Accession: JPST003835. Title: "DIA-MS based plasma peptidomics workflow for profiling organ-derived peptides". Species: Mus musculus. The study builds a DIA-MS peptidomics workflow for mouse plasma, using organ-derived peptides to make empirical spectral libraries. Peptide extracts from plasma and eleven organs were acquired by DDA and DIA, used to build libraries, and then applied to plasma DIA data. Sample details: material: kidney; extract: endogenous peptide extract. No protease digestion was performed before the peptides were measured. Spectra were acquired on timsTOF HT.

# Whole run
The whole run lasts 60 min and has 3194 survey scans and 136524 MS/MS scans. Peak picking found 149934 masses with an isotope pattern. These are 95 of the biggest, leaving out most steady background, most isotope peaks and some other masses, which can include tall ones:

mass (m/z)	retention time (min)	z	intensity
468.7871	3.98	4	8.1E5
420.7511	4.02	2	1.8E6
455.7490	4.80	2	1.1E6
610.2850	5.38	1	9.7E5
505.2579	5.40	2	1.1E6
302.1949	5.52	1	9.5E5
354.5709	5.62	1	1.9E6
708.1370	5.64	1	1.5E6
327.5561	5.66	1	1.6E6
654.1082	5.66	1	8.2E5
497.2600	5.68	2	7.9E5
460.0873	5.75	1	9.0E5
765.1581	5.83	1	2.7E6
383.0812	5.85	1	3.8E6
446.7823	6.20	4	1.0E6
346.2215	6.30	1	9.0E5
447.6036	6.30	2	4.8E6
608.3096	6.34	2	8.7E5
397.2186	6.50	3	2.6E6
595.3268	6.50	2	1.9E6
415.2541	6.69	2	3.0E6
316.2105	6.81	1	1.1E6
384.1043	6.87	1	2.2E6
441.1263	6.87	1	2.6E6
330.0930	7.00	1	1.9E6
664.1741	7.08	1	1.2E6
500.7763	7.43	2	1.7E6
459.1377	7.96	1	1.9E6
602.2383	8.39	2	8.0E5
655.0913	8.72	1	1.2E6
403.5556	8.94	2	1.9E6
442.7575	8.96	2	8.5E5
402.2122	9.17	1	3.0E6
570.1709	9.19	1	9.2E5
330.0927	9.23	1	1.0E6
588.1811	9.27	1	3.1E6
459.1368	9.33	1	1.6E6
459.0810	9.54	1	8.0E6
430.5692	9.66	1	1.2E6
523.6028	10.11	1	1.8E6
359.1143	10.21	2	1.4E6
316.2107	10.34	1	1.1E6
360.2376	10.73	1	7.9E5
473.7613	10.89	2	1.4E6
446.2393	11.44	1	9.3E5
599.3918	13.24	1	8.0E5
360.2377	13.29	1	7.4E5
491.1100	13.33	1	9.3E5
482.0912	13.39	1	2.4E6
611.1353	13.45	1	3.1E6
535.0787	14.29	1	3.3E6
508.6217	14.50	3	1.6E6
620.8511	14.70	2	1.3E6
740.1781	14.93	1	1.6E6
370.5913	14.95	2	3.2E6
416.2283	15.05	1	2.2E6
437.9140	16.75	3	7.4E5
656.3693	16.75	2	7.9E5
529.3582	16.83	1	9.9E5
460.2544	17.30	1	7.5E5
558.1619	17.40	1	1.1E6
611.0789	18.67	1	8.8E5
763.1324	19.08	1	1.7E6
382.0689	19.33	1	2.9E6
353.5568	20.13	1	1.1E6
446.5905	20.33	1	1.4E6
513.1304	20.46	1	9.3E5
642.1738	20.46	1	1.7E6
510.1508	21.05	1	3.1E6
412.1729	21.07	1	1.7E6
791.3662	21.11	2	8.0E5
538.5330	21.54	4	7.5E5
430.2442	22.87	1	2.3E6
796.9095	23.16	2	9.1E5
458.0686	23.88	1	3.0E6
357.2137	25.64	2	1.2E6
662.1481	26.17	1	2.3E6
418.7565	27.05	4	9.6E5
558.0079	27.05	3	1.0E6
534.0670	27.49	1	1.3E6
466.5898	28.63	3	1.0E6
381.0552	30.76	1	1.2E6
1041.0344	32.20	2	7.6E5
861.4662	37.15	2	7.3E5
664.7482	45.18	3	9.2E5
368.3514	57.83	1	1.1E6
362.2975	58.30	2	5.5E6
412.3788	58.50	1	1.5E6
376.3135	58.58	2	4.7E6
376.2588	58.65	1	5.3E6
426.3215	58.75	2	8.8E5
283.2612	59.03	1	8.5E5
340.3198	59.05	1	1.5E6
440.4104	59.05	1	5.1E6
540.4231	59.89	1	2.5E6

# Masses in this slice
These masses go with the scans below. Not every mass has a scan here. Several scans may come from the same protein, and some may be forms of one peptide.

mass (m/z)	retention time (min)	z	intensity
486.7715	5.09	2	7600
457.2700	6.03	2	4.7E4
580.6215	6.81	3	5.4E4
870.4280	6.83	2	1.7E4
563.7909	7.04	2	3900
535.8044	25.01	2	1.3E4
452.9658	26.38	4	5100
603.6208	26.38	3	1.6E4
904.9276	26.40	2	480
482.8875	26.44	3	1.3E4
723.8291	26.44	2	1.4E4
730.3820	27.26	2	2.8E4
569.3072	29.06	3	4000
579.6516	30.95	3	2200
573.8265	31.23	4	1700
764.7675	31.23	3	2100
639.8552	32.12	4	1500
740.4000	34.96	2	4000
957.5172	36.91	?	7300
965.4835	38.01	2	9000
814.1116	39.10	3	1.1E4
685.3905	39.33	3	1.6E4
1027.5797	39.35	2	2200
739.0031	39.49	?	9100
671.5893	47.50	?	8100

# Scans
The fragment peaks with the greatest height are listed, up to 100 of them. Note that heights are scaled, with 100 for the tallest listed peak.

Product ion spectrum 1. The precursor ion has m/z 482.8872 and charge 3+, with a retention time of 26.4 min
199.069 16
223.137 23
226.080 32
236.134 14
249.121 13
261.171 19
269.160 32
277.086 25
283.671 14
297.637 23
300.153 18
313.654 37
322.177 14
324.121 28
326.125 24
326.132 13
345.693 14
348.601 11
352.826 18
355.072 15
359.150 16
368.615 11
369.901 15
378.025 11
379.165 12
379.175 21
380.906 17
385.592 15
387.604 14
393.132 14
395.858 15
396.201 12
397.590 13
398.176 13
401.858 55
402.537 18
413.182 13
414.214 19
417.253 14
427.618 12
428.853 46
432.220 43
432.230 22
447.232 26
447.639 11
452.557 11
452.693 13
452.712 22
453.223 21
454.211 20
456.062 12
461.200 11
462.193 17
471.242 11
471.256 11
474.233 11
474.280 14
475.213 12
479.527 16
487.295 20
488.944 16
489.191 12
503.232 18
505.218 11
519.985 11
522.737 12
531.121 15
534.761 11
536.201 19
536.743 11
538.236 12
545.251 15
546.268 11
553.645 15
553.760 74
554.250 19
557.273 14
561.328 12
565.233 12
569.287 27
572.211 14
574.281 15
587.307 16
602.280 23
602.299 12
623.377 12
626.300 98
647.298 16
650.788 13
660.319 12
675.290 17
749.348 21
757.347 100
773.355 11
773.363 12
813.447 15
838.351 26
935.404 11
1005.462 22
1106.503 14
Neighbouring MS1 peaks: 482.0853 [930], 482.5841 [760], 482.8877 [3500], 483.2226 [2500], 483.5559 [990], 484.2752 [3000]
Annotated peaks: b2-H2O at 226.080, y2 at 269.160, internal PTT at 300.153, y5(2+) at 313.654, b3-NH3 at 324.121, internal MGH at 326.125, y6(2+) at 379.175, y10(3+) at 401.858, y3-H2O at 414.214, y3 at 432.220, y7(2+) at 452.712, internal MGHY at 489.191, y8(2+) at 503.232, y9(2+) at 553.760, y4 at 569.287, y10(2+) at 602.280, y5 at 626.300, y11-NH3(2+) at 650.788, y6 at 757.347, y8 at 1005.462, y9 at 1106.503
Candidates:
1) ENPTTFMGHYLH | 99%

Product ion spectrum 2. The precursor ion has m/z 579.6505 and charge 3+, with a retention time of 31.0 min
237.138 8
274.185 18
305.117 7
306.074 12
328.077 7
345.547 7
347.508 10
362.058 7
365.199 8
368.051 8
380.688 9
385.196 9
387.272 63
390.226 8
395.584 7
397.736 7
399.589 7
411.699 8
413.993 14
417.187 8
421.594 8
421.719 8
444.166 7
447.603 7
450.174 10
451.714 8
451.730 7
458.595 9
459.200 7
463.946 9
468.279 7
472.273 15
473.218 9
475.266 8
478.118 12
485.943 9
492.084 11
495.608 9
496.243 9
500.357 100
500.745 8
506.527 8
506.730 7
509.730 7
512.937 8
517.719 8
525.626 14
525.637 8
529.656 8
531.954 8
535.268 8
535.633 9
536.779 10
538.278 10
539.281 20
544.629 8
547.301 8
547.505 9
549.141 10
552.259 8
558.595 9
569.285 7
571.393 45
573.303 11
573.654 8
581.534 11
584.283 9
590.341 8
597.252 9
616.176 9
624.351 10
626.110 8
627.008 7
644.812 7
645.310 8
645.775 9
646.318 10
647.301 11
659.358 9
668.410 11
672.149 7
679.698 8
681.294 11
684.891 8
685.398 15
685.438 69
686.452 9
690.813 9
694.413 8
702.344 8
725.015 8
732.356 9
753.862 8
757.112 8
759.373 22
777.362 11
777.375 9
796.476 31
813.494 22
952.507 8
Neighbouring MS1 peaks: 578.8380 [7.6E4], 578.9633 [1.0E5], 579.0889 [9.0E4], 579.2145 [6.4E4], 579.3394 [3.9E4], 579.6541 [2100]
Annotated peaks: y2 at 274.185, y3 at 387.272, y8-NH3(2+) at 472.273, y4 at 500.357, b5-H2O at 539.281, y5 at 571.393, y6-NH3 at 668.410, y6 at 685.438, b6-H2O at 702.344, b7-H2O at 759.373, b7 at 777.375, y7-NH3 at 796.476, y7 at 813.494
Candidates:
1) EKLGEYGFQNAILVR | 95%
2) EKLGEYGFQNALIVR | 5%

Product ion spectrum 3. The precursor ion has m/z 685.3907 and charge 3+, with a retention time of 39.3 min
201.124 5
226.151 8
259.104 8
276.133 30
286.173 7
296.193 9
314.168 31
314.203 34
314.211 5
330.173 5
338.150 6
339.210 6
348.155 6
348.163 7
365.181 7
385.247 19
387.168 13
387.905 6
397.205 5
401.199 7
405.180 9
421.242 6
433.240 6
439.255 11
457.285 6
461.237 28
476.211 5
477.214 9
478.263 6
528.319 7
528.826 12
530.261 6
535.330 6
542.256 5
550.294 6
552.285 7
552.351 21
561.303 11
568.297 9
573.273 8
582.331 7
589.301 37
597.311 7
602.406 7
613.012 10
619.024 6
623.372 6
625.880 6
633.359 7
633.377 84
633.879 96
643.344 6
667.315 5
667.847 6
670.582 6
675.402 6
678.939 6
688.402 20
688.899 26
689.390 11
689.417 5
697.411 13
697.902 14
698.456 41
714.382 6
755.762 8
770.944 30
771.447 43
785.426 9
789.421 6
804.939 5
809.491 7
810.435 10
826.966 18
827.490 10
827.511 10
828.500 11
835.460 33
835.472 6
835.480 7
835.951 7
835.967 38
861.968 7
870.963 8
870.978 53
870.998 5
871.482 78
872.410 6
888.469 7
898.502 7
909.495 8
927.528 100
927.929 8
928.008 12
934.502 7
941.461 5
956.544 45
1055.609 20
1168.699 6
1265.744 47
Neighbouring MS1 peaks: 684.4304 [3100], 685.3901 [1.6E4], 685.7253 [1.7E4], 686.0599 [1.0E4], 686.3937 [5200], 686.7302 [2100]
Annotated peaks: b2 at 201.124, b3-H2O at 296.193, b3 at 314.211, internal AEF at 348.155, b4 at 385.247, internal EFQ-H2O at 387.168, internal EFQ at 405.180, internal PLVE at 439.255, internal LAEF at 461.237, y9(2+) at 528.319, internal PKNLV at 552.351, internal PLVEE at 568.297, y11(2+) at 633.377, y11(2+) isotope at 633.879, b6-H2O at 643.344, y12-H2O(2+) at 688.402, y12-NH3(2+) at 688.899, y12(2+) at 697.411, y6 at 698.456, y13(2+) at 770.944, y13(2+) isotope at 771.447, b7 at 789.421, y7-H2O at 809.491, y7 at 827.490, y7 isotope at 828.500, y14(2+) at 835.460, y15-H2O(2+) at 861.968, y15(2+) at 870.978, y15(2+) isotope at 871.482, y16(2+) at 927.528, y8 at 956.544, y9 at 1055.609, y10 at 1168.699, y11 at 1265.744
Candidates:
1) TVLAEFQPLVEEPKNLVK | 99%

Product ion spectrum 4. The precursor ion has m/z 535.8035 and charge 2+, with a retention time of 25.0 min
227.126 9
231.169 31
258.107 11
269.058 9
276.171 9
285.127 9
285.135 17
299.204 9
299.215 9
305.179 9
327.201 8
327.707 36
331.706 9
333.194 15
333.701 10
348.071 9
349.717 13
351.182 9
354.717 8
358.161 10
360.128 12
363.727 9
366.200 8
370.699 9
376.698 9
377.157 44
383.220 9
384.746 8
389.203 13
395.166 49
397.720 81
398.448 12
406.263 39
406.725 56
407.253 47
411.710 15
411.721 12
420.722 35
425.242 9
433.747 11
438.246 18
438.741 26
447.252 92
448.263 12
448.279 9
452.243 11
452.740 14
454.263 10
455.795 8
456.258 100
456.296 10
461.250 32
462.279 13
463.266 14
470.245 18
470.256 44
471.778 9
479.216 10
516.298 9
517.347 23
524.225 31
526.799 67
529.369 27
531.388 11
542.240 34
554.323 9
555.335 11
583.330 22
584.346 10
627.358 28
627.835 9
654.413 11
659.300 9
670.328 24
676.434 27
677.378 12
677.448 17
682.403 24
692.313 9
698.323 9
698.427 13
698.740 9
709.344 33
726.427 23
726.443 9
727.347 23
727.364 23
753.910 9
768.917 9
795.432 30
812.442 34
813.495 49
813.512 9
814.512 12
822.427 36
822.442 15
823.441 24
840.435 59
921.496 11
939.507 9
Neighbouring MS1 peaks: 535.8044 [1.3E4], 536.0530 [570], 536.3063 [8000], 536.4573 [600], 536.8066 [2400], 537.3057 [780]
Annotated peaks: y2 at 231.169, b2 at 258.107, internal FKG at 333.194, b3-H2O at 377.157, b3 at 395.166, y7(2+) at 407.253, b7-H2O(2+) at 411.721, b7(2+) at 420.722, b8-H2O(2+) at 461.250, b8(2+) at 470.256, b4-H2O at 524.225, prec-H2O(2+) at 526.799, y5 at 529.369, b4 at 542.240, b5 at 670.328, y6 at 676.434, b6-H2O at 709.344, b6 at 727.347, a7 at 812.442, y7 at 813.495, b7-H2O at 822.427, b7 at 840.435, b8-H2O at 921.496, b8 at 939.507
Candidates:
1) EQHFKGLVL | 99%

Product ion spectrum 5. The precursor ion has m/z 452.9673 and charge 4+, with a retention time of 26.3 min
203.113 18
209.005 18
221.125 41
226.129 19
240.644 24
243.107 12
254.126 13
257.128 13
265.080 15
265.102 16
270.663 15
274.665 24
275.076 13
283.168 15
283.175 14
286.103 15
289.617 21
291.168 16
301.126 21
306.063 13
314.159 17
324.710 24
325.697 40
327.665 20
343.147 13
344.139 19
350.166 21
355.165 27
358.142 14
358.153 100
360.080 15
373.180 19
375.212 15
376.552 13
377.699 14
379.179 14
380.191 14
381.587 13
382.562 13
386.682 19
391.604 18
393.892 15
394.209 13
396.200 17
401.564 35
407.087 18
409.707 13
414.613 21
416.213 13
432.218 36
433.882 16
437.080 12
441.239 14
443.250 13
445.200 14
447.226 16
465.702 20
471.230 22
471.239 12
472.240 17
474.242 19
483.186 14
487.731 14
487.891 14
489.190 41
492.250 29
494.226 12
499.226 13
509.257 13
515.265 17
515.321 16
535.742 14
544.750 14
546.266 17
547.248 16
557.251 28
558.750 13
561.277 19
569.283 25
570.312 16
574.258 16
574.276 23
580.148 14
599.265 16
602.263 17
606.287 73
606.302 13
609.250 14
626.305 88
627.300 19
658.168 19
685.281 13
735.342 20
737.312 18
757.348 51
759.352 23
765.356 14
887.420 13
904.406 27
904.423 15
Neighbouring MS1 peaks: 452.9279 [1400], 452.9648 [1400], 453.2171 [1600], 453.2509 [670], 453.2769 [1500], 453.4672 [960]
Against scan 1, the neutral mass is about 362.20 Da heavier. The peaks in common include scan 1's y3, y4, y5, y6 and y6(2+).
Annotated peaks: y6(2+) at 379.179, y3 at 432.218, b4-H2O at 474.242, b4 at 492.250, y8-H2O(2+) at 494.226, y9-H2O(2+) at 544.750, y4 at 569.283, b5 at 606.287, y5 at 626.305, y6 at 757.348, b8-H2O at 887.420, y7 at 904.406
Candidates:
1) SFKENPTTFMGHYLH | 99%

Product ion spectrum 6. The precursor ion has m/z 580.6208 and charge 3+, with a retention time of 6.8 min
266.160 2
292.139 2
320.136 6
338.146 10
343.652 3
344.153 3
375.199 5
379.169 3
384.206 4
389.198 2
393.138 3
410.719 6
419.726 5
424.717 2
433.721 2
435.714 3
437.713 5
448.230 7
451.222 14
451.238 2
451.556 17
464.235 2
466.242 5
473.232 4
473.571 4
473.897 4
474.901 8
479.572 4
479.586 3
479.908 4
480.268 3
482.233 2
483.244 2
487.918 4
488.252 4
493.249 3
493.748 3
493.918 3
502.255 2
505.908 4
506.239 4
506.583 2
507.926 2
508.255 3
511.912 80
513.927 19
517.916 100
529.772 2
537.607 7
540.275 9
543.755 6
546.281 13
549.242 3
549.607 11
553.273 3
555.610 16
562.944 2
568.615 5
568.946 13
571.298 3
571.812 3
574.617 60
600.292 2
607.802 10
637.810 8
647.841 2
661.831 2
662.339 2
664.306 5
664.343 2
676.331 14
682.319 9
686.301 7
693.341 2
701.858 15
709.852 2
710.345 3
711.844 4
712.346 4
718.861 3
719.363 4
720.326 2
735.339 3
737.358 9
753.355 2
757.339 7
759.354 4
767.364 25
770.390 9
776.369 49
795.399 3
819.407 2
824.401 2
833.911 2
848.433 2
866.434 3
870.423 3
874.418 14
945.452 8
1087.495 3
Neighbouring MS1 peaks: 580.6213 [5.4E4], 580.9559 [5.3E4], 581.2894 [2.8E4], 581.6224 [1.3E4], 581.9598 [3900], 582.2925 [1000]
Annotated peaks: b3-H2O at 320.136, b3 at 338.146, b7-H2O(2+) at 389.198, internal YND at 393.138, b8-H2O(2+) at 424.717, b8(2+) at 433.721, y7(2+) at 437.713, b4-H2O at 448.230, b4 at 466.242, y8(2+) at 473.232, internal HKSE at 482.233, b9-H2O(2+) at 493.249, b9-H2O(2+) isotope at 493.748, b9(2+) at 502.255, y13(3+) at 513.927, y9(2+) at 529.772, y14(3+) at 537.607, internal RYND at 549.242, b5 at 553.273, b10-H2O(2+) at 571.298, prec-H2O(3+) at 574.617, y11(2+) at 637.810, b11(2+) at 661.831, b11(2+) isotope at 662.339, b6-H2O at 664.306, b6 at 682.319, y12-NH3(2+) at 693.341, y12(2+) at 701.858, b12-H2O(2+) at 709.852, b12-NH3(2+) at 710.345, b12(2+) at 718.861, b12(2+) isotope at 719.363, y6-NH3 at 720.326, y6 at 737.358, b13-H2O(2+) at 767.364, y13(2+) at 770.390, b13(2+) at 776.369, b7 at 795.399, b14-NH3(2+) at 824.401, b8-H2O at 848.433, b8 at 866.434, prec(2+) at 870.423, y7 at 874.418, y8 at 945.452
Candidates:
1) EAHKSEIAHRYNDLG | 99%

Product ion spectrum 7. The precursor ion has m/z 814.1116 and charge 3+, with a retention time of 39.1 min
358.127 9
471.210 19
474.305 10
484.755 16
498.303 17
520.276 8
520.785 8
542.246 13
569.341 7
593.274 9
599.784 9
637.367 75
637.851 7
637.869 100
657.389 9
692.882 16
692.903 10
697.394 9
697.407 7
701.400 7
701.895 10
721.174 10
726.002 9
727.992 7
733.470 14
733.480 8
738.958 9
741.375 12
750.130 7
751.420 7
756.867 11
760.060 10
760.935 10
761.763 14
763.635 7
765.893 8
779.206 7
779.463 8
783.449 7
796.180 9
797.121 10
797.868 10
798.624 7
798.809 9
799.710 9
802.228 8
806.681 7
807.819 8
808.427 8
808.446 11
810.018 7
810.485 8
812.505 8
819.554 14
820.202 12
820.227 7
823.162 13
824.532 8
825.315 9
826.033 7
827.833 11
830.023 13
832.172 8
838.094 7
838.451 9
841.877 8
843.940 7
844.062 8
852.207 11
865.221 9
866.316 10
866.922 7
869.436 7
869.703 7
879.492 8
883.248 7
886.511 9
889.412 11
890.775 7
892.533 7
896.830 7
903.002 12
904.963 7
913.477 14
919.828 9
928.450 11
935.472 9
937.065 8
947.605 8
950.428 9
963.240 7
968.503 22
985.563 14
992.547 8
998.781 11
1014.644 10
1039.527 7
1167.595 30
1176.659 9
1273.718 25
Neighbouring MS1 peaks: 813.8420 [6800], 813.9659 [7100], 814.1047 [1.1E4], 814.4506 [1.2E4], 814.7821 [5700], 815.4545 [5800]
Annotated peaks: b3 at 358.127, b4 at 471.210, y8(2+) at 474.305, b9(2+) at 484.755, b10(2+) at 520.276, b5 at 542.246, y12(2+) at 637.367, y12(2+) isotope at 637.869, y13-NH3(2+) at 692.882, y13(2+) at 701.400, y6 at 733.470, b7 at 741.375, prec-NH3(3+) at 808.427, b8 at 869.436, y8 at 947.605, b9 at 968.503, y19(2+) at 985.563, b10 at 1039.527, b11 at 1167.595, y11 at 1176.659, y12 at 1273.718
Candidates:
1) [+42.0106]-ADEIAKAQVAQPGGDTIFGKIIR | 99%

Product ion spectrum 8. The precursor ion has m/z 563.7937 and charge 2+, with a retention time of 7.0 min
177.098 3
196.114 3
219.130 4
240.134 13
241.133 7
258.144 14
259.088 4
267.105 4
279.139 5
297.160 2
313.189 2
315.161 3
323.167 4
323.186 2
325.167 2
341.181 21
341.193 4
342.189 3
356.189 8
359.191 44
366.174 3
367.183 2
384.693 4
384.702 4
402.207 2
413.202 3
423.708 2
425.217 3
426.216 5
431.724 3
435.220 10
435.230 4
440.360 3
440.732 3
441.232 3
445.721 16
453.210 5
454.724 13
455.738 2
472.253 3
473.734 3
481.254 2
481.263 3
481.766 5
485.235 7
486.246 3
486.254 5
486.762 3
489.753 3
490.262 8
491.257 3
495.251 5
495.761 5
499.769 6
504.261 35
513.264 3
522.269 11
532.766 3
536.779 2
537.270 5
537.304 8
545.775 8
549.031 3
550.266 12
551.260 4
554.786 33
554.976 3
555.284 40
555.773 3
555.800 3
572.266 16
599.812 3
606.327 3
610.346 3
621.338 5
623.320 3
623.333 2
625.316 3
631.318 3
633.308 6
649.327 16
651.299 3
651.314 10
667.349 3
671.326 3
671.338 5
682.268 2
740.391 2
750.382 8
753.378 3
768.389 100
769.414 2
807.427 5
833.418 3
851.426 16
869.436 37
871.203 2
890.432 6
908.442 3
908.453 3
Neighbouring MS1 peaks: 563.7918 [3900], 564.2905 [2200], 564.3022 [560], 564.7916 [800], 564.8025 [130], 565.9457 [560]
Annotated peaks: y2 at 219.130, b2-H2O at 240.134, b2 at 258.144, b3-H2O at 341.181, y3 at 356.189, b3 at 359.191, internal EHV at 366.174, y7(2+) at 384.702, internal PVSE at 413.202, y8-H2O(2+) at 426.216, y8(2+) at 435.220, b8-H2O(2+) at 445.721, internal VSEH at 453.210, b8(2+) at 454.724, y4 at 485.235, y9-H2O(2+) at 490.262, b9-H2O(2+) at 495.251, b9(2+) at 504.261, b5-H2O at 537.304, prec-H2O(2+) at 554.786, prec-NH3(2+) at 555.284, y5 at 572.266, b6-NH3 at 625.316, internal PVSEHV at 649.327, y6 at 671.338, y7-H2O at 750.382, b7-H2O at 753.378, y7 at 768.389, y8-H2O at 851.426, y8 at 869.436, b8-H2O at 890.432, b8 at 908.442
Candidates:
1) EKTPVSEHVT | 99%

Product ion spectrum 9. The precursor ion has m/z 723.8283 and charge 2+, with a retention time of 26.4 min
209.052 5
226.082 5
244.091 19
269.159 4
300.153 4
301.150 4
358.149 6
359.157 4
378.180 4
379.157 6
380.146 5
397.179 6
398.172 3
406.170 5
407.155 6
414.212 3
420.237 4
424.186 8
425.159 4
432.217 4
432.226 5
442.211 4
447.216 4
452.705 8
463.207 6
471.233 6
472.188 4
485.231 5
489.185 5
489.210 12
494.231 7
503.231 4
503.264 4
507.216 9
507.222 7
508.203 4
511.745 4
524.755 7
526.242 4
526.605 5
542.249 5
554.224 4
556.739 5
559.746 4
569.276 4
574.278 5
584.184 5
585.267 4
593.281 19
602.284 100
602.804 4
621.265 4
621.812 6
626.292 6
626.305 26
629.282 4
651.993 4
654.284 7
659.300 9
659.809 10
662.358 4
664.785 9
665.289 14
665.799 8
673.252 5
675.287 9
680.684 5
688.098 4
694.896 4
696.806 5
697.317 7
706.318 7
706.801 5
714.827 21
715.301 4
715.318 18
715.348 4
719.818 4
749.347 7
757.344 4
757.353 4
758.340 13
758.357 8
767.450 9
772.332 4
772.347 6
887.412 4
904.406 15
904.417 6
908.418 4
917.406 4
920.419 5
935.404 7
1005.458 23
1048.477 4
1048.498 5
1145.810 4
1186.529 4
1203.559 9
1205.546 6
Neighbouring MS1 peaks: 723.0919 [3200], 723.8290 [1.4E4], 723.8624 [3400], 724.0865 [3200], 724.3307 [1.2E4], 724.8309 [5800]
The same neutral mass as scan 1, in a different charge state and at about the same time. The peaks in common include scan 1's y3, y4, y5, y6, y7(2+), y8, y8(2+) and y10(2+).
Annotated peaks: b2-H2O at 226.082, b2 at 244.091, y2 at 269.159, internal PTT at 300.153, internal GHY at 358.149, y3-H2O at 414.212, b4-H2O at 424.186, b4-NH3 at 425.159, y3 at 432.226, y7(2+) at 452.705, internal GHYL at 471.233, y8-H2O(2+) at 494.231, y8(2+) at 503.231, y4 at 569.276, y10-H2O(2+) at 593.281, y10(2+) at 602.284, y5 at 626.305, y11(2+) at 659.300, prec-H2O(2+) at 714.827, prec-NH3(2+) at 715.318, y6 at 757.344, y7 at 904.417, y8 at 1005.458, y10 at 1203.559
Candidates:
1) ENPTTFMGHYLH | 99%

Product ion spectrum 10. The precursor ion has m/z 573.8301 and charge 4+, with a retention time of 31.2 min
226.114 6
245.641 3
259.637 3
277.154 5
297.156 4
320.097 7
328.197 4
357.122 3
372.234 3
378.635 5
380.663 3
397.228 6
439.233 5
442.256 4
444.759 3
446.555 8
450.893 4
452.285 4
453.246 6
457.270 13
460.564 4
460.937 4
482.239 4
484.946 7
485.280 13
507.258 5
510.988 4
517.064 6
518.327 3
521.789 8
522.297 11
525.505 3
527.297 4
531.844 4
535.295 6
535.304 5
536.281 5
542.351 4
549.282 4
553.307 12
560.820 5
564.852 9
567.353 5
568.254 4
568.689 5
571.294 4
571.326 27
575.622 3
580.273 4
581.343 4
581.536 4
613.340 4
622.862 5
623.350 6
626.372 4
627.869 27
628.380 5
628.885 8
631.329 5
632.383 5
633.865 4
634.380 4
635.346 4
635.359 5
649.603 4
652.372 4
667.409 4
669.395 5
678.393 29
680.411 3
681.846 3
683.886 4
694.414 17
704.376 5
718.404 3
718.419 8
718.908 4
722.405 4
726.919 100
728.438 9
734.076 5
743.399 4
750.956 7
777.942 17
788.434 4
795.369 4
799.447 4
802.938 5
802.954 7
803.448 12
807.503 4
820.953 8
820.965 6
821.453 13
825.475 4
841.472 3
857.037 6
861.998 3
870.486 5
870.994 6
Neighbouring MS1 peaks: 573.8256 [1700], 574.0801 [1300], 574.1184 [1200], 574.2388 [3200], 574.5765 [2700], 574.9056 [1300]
Annotated peaks: b5(2+) at 277.154, internal APQ at 297.156, b3 at 328.197, y9(2+) at 457.270, y14(3+) at 484.946, y10(2+) at 521.789, b5-H2O at 535.295, b5-NH3 at 536.281, b5 at 553.307, y11(2+) at 571.326, y18(3+) at 623.350, y12(2+) at 627.869, b6-NH3 at 635.346, b6 at 652.372, y13-H2O(2+) at 669.395, y13(2+) at 678.393, y14-NH3(2+) at 718.404, y14-NH3(2+) isotope at 718.908, y14(2+) at 726.919, y16(2+) at 820.953, y16(2+) isotope at 821.453, y8-NH3 at 825.475, y17(2+) at 870.486, y17(2+) isotope at 870.994
Candidates:
1) QKAPQVSTPTLVEAARNLGRVG | 90%

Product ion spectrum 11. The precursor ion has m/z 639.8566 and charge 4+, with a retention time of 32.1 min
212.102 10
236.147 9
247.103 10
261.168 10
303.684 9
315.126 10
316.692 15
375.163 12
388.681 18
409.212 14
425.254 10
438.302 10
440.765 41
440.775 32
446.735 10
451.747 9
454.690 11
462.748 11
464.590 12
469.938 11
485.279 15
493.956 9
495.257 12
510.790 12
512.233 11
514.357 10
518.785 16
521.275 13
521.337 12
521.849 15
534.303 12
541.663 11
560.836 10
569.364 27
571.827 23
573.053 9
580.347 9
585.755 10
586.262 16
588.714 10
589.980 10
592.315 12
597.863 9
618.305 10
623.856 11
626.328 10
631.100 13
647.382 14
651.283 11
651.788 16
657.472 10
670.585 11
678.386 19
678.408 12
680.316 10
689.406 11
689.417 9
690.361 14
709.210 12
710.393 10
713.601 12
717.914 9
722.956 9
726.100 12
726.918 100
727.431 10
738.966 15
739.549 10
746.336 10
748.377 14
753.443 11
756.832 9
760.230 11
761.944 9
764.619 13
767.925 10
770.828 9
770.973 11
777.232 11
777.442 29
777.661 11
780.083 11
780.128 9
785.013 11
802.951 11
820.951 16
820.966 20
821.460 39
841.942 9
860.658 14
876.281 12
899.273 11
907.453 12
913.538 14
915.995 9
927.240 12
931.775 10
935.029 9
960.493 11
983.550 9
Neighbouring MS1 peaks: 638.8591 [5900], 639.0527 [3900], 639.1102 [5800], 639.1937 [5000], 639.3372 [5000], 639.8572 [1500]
Relative to scan 10, this peptide measures about 264.11 Da heavier. The peaks in common include that scan's y13(2+), y14(2+) and y16(2+). Shifted by that mass, divided by the ion's charge: scan 10's b3 to 592.315 (b5 here), b5(2+) to 409.212 (b7(2+) here).
Annotated peaks: b2-H2O at 247.103, b3-H2O at 375.163, b7(2+) at 409.212, b4 at 521.275, b5 at 592.315, y13(2+) at 678.386, y14-H2O(2+) at 717.914, y14(2+) at 726.918, y15(2+) at 777.442, y16(2+) at 820.951, y9 at 913.538
Candidates:
1) YTQKAPQVSTPTLVEAARNLGRVG | 90%

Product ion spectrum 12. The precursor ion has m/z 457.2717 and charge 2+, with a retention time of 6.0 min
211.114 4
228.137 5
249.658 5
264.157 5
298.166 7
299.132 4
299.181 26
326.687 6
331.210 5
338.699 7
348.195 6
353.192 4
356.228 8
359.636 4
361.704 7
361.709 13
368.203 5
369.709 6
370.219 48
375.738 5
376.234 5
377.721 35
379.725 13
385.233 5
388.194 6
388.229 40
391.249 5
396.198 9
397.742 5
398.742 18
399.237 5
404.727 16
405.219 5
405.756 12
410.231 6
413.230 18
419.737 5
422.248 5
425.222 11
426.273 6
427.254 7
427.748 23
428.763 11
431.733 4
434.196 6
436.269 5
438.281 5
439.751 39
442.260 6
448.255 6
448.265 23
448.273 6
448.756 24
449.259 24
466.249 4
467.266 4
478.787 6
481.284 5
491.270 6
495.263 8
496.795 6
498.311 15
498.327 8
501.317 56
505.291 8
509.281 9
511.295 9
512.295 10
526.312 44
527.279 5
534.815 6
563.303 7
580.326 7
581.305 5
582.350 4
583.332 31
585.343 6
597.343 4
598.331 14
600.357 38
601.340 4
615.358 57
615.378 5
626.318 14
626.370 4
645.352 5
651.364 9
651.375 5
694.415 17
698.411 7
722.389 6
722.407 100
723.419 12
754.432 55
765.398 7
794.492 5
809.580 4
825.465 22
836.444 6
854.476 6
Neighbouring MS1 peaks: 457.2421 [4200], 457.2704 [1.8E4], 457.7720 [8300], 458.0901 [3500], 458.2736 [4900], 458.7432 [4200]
Annotated peaks: b3 at 299.181, y3 at 331.210, b7-NH3(2+) at 361.709, b7(2+) at 370.219, y7-NH3(2+) at 377.721, a4 at 385.233, y4 at 388.229, b4-NH3 at 396.198, b4 at 413.230, prec-H2O(2+) at 448.265, prec-NH3(2+) at 448.756, prec-NH3(2+) isotope at 449.259, y5 at 501.317, b5-NH3 at 509.281, b5 at 526.312, b6 at 583.332, y6-NH3 at 598.331, y6 at 615.358, b7-NH3 at 722.407, y7-NH3 at 754.432, y8-NH3 at 825.465
Candidates:
1) AARNLGRVG | 99%

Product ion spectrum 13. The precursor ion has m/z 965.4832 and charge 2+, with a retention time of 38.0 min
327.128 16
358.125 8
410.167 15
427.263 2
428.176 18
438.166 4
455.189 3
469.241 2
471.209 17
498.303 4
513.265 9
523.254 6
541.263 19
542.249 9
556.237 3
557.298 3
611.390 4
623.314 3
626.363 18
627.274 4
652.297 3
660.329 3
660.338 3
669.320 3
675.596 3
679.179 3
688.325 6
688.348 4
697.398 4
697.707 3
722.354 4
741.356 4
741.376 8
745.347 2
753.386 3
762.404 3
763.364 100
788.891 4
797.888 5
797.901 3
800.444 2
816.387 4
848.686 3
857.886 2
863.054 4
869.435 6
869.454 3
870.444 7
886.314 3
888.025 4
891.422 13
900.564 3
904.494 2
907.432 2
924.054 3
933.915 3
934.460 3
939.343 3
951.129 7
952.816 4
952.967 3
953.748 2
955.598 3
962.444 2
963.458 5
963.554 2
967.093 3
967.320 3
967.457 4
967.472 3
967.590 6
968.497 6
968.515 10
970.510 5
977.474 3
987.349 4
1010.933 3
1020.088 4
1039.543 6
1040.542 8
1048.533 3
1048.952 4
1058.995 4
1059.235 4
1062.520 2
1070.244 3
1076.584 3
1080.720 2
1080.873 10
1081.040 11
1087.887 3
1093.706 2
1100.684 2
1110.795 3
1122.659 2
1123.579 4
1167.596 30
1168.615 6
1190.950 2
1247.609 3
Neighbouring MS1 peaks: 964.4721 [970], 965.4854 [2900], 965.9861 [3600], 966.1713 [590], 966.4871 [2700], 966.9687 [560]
Relative to scan 7, this peptide measures about 510.36 Da lighter. The peaks in common include scan 7's b3, b4, b5, b7, b8, b9, b10 and b11. Shifted by that mass: scan 7's y12 to 763.364 (y8 here).
Annotated peaks: internal PGGD at 327.128, b3 at 358.125, internal KAQV at 427.263, internal PGGDT at 428.176, b4 at 471.209, internal PGGDTI at 541.263, b5 at 542.249, b7 at 741.376, y8-H2O at 745.347, y8 at 763.364, b16-H2O(2+) at 788.891, b16(2+) at 797.888, b8 at 869.435, y9 at 891.422, y10 at 962.444, b9 at 968.497, b10 at 1039.543, b10 isotope at 1040.542, b11 at 1167.596, b12-NH3 at 1247.609
Candidates:
1) [+42.0106]-ADEIAKAQVAQPGGDTIFG | 99%

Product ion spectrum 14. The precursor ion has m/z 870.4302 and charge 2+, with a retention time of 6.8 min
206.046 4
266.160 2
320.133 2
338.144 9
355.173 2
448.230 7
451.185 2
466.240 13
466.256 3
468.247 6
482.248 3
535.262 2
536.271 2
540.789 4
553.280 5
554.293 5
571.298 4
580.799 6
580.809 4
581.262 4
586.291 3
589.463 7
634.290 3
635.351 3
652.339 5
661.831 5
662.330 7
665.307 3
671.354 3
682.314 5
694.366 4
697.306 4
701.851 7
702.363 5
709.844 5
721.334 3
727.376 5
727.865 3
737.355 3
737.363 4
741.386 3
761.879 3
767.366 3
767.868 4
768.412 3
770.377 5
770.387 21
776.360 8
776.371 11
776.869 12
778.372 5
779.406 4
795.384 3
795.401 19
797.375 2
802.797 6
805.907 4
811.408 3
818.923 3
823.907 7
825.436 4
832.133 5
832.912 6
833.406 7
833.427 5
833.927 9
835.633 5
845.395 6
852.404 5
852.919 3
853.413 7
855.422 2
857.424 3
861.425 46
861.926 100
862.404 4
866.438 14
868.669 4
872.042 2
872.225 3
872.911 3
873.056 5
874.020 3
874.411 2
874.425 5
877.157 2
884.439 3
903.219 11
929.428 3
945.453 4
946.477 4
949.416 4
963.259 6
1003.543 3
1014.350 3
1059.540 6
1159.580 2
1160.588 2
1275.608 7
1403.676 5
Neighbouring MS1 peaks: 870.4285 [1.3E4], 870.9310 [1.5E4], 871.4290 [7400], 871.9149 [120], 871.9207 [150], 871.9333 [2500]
Same neutral mass as scan 6, at another charge and at about the same time. Shared peaks include that scan's b8, b11(2+), b13(2+), y6, y7, y8, y12(2+) and y13(2+).
Annotated peaks: internal HK at 266.160, b3-H2O at 320.133, b3 at 338.144, b4-H2O at 448.230, b4 at 466.240, b5-H2O at 535.262, b5 at 553.280, b10-H2O(2+) at 571.298, y5 at 581.262, b11(2+) at 661.831, b11(2+) isotope at 662.330, b6 at 682.314, y12(2+) at 701.851, b12-H2O(2+) at 709.844, y6 at 737.355, y13-NH3(2+) at 761.879, b13-H2O(2+) at 767.366, b13-NH3(2+) at 767.868, y13(2+) at 770.387, b13(2+) at 776.371, b13(2+) isotope at 776.869, b7-NH3 at 778.372, b7 at 795.401, y14(2+) at 805.907, b14-H2O(2+) at 823.907, b14(2+) at 832.912, prec-H2O(2+) at 861.425, prec-NH3(2+) at 861.926, b8 at 866.438, y7 at 874.411, y8 at 945.453, b10 at 1159.580, b10 isotope at 1160.588
Candidates:
1) EAHKSEIAHRYNDLG | 99%

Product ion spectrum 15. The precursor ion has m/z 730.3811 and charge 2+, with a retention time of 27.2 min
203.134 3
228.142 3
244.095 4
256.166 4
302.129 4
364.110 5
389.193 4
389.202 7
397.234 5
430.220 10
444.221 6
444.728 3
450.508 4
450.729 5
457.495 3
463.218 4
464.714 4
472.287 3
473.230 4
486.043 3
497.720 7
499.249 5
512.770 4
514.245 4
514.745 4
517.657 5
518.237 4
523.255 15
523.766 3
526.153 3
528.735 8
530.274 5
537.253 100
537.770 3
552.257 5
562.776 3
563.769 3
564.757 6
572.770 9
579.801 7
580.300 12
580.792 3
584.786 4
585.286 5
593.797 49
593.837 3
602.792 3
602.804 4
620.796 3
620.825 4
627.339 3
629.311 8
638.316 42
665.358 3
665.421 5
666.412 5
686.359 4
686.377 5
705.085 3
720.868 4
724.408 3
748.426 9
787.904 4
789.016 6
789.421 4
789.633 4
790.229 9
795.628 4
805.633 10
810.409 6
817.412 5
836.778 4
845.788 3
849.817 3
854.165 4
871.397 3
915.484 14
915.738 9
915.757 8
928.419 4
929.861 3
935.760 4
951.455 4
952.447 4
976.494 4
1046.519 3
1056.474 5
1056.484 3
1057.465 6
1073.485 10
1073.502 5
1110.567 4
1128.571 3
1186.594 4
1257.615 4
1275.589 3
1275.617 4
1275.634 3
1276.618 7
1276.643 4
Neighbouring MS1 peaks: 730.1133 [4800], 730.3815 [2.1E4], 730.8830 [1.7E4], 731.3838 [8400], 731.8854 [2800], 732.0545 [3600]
Annotated peaks: y4 at 389.202, y9-H2O(2+) at 523.766, y5 at 552.257, y10-H2O(2+) at 580.792, b11-NH3(2+) at 620.796, b11(2+) at 629.311, y11(2+) at 638.316, y8 at 951.455, y9-H2O at 1046.519, b10-H2O at 1110.567, b10 at 1128.571, b11 at 1257.615, y11 at 1275.634, y11 isotope at 1276.643
Candidates:
1) AIPNLRENYGELA | 90%

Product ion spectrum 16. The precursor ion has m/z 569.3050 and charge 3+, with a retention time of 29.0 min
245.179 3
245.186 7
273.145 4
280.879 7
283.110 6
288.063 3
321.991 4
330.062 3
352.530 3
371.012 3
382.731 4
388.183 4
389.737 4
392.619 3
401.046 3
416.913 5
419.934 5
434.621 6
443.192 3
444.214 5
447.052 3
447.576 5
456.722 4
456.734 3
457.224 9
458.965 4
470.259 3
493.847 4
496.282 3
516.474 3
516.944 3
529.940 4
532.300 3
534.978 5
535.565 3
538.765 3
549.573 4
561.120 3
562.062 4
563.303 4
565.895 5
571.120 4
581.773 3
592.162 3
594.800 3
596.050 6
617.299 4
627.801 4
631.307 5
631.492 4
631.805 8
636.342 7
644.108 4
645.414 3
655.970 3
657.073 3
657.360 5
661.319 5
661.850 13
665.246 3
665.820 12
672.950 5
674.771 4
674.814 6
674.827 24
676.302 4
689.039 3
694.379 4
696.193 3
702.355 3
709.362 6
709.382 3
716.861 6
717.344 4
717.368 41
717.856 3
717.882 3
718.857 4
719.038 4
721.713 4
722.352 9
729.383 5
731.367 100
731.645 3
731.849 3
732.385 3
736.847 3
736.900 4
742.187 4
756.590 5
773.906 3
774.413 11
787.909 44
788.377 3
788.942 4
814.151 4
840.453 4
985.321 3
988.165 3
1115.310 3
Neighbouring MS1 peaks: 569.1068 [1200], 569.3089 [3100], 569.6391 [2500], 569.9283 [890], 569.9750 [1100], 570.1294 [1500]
Annotated peaks: y2 at 245.186, b7(2+) at 456.722, b4 at 563.303, b9(2+) at 581.773, b10(2+) at 631.307, b11-H2O(2+) at 665.820, b11(2+) at 674.827, b12-H2O(2+) at 722.352, b12(2+) at 731.367, b13(2+) at 787.909
Candidates:
1) YSRRHPDYSVSLLL | 95%

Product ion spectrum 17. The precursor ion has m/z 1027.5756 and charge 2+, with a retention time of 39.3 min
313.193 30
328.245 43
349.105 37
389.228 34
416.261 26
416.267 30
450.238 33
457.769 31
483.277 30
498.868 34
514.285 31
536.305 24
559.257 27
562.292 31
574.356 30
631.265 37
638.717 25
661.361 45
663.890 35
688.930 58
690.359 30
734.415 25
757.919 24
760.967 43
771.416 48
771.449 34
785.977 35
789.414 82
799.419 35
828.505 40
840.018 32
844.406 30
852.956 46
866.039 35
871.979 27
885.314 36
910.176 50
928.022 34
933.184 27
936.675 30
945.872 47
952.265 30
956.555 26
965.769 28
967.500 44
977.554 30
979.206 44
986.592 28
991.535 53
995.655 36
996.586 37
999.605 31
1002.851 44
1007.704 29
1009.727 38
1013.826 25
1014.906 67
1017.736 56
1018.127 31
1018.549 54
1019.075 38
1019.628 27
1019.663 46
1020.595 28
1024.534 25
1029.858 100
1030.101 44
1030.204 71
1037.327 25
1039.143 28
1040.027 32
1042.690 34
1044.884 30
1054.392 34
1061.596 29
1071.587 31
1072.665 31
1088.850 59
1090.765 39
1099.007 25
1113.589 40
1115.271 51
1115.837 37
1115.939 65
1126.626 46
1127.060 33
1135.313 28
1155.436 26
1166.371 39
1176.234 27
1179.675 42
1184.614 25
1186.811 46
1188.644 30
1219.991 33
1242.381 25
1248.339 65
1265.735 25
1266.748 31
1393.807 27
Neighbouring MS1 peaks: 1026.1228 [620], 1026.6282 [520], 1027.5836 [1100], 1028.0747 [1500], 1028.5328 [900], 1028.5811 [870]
The same neutral mass as scan 3, in a different charge state and at about the same time. The peaks in common include that scan's b7, y8 and y11.
Annotated peaks: b5 at 514.285, b6 at 661.361, b7-H2O at 771.416, b7 at 789.414, y8 at 956.555, prec-NH3(2+) at 1019.075, y11 at 1265.735, y11 isotope at 1266.748, y12 at 1393.807
Candidates:
1) TVLAEFQPLVEEPKNLVK | 60%

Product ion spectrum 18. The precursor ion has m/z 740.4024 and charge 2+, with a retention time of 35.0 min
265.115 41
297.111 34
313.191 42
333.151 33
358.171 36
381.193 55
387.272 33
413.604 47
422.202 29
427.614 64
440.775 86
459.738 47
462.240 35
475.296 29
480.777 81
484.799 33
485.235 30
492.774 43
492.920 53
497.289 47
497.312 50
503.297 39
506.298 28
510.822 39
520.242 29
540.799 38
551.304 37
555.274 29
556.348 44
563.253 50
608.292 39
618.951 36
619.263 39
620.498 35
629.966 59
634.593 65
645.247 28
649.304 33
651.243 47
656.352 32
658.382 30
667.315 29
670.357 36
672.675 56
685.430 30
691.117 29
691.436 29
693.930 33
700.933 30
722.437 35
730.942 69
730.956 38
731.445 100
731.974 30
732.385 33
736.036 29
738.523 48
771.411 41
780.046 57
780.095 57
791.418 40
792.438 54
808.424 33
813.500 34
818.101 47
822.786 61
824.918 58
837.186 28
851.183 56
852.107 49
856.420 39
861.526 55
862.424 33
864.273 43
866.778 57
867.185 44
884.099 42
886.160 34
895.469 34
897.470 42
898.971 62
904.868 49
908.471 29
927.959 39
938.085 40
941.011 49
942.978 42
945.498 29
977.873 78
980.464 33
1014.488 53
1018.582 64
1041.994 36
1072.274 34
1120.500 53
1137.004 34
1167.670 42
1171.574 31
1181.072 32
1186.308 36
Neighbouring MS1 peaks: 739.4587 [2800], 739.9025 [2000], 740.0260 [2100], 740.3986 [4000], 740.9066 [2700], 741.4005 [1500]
Compared with scan 2, the neutral mass is about 257.14 Da lighter. The peaks in common include scan 2's y3, y6 and y7. Shifted by that mass: that scan's b7 to 520.242 (b5 here).
Annotated peaks: y3 at 387.272, y8(2+) at 480.777, b5 at 520.242, b6-H2O at 649.304, b6 at 667.315, y6 at 685.430, y7 at 813.500, b9 at 980.464
Candidates:
1) LGEYGFQNAILVR | 85%

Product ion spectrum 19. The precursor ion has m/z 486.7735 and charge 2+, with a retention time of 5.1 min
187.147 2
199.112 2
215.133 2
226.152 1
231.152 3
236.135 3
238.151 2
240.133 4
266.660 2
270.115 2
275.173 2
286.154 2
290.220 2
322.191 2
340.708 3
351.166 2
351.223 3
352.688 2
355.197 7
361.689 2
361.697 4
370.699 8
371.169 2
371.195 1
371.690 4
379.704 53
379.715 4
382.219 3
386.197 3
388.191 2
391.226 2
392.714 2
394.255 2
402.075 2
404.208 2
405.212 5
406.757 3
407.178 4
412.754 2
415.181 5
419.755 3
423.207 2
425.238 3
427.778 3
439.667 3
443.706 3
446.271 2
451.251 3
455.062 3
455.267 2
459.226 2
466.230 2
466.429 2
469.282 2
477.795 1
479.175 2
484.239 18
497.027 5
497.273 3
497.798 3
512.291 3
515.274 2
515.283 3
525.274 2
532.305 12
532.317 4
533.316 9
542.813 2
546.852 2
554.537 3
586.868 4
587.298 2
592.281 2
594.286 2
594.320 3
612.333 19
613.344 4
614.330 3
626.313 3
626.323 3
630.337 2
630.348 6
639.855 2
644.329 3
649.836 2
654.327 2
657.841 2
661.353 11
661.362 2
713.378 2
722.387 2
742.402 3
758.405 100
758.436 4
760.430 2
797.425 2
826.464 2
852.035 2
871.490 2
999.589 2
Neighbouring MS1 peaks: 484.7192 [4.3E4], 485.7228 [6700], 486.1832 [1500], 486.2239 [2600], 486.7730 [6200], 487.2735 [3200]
Annotated peaks: a2 at 187.147, y4(2+) at 266.660, y2 at 275.173, internal PEK at 355.197, y6-H2O(2+) at 370.699, y6-NH3(2+) at 371.195, y6(2+) at 379.704, y3-H2O at 386.197, y3 at 404.208, internal PEKE at 484.239, y4-NH3 at 515.283, y4 at 532.305, internal PEKEK at 612.333, y5-NH3 at 644.329, y5 at 661.353, y6 at 758.405, b7 at 826.464, y7 at 871.490
Candidates:
1) TLPEKEKQ | 98%

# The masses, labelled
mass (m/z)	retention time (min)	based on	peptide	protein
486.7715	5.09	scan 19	TLPEKEKQ	Alb
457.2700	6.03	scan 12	AARNLGRVG	Alb
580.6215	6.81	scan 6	EAHKSEIAHRYNDLG	Alb
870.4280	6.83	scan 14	EAHKSEIAHRYNDLG	Alb
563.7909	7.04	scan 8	EKTPVSEHVT	Alb
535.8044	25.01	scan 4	EQHFKGLVL	Alb
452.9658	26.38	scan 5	SFKENPTTFMGHYLH	Alb
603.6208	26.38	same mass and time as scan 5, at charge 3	SFKENPTTFMGHYLH	Alb
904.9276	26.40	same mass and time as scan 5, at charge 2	SFKENPTTFMGHYLH	Alb
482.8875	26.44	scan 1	ENPTTFMGHYLH	Alb
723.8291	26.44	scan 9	ENPTTFMGHYLH	Alb
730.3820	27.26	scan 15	AIPNLRENYGELA	Alb
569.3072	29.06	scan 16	YSRRHPDYSVSLLL	Alb
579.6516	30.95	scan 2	EKLGEYGFQNAILVR	Alb
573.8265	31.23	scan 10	QKAPQVSTPTLVEAARNLGRVG	Alb
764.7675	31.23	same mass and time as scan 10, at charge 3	QKAPQVSTPTLVEAARNLGRVG	Alb
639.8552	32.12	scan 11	YTQKAPQVSTPTLVEAARNLGRVG	Alb
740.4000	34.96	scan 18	LGEYGFQNAILVR	Alb
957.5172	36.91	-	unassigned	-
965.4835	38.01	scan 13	[+42.0106]-ADEIAKAQVAQPGGDTIFG	Hint1
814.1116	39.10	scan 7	[+42.0106]-ADEIAKAQVAQPGGDTIFGKIIR	Hint1
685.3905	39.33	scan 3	TVLAEFQPLVEEPKNLVK	Alb
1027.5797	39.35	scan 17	TVLAEFQPLVEEPKNLVK (uncertain)	Alb, if the peptide is right
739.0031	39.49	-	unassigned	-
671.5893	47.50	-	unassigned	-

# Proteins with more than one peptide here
- Scans 1, 2, 3, 4, 5, 6, 8, 9, 10, 11, 12, 14, 15, 16, 18 and 19: 14 peptides of Albumin (Alb, P07724). These scans cover residues 25-48, 100-112, 150-164, 358-371, 396-413, 420-458, 489-498 and 539-546 of its 608 residues. Scan 17 may belong here too.
- Scans 7 and 13: 2 peptides of Adenosine 5'-monophosphoramidase HINT1 (Hint1, P70349). These scans cover residues 2-24 of its 126 residues.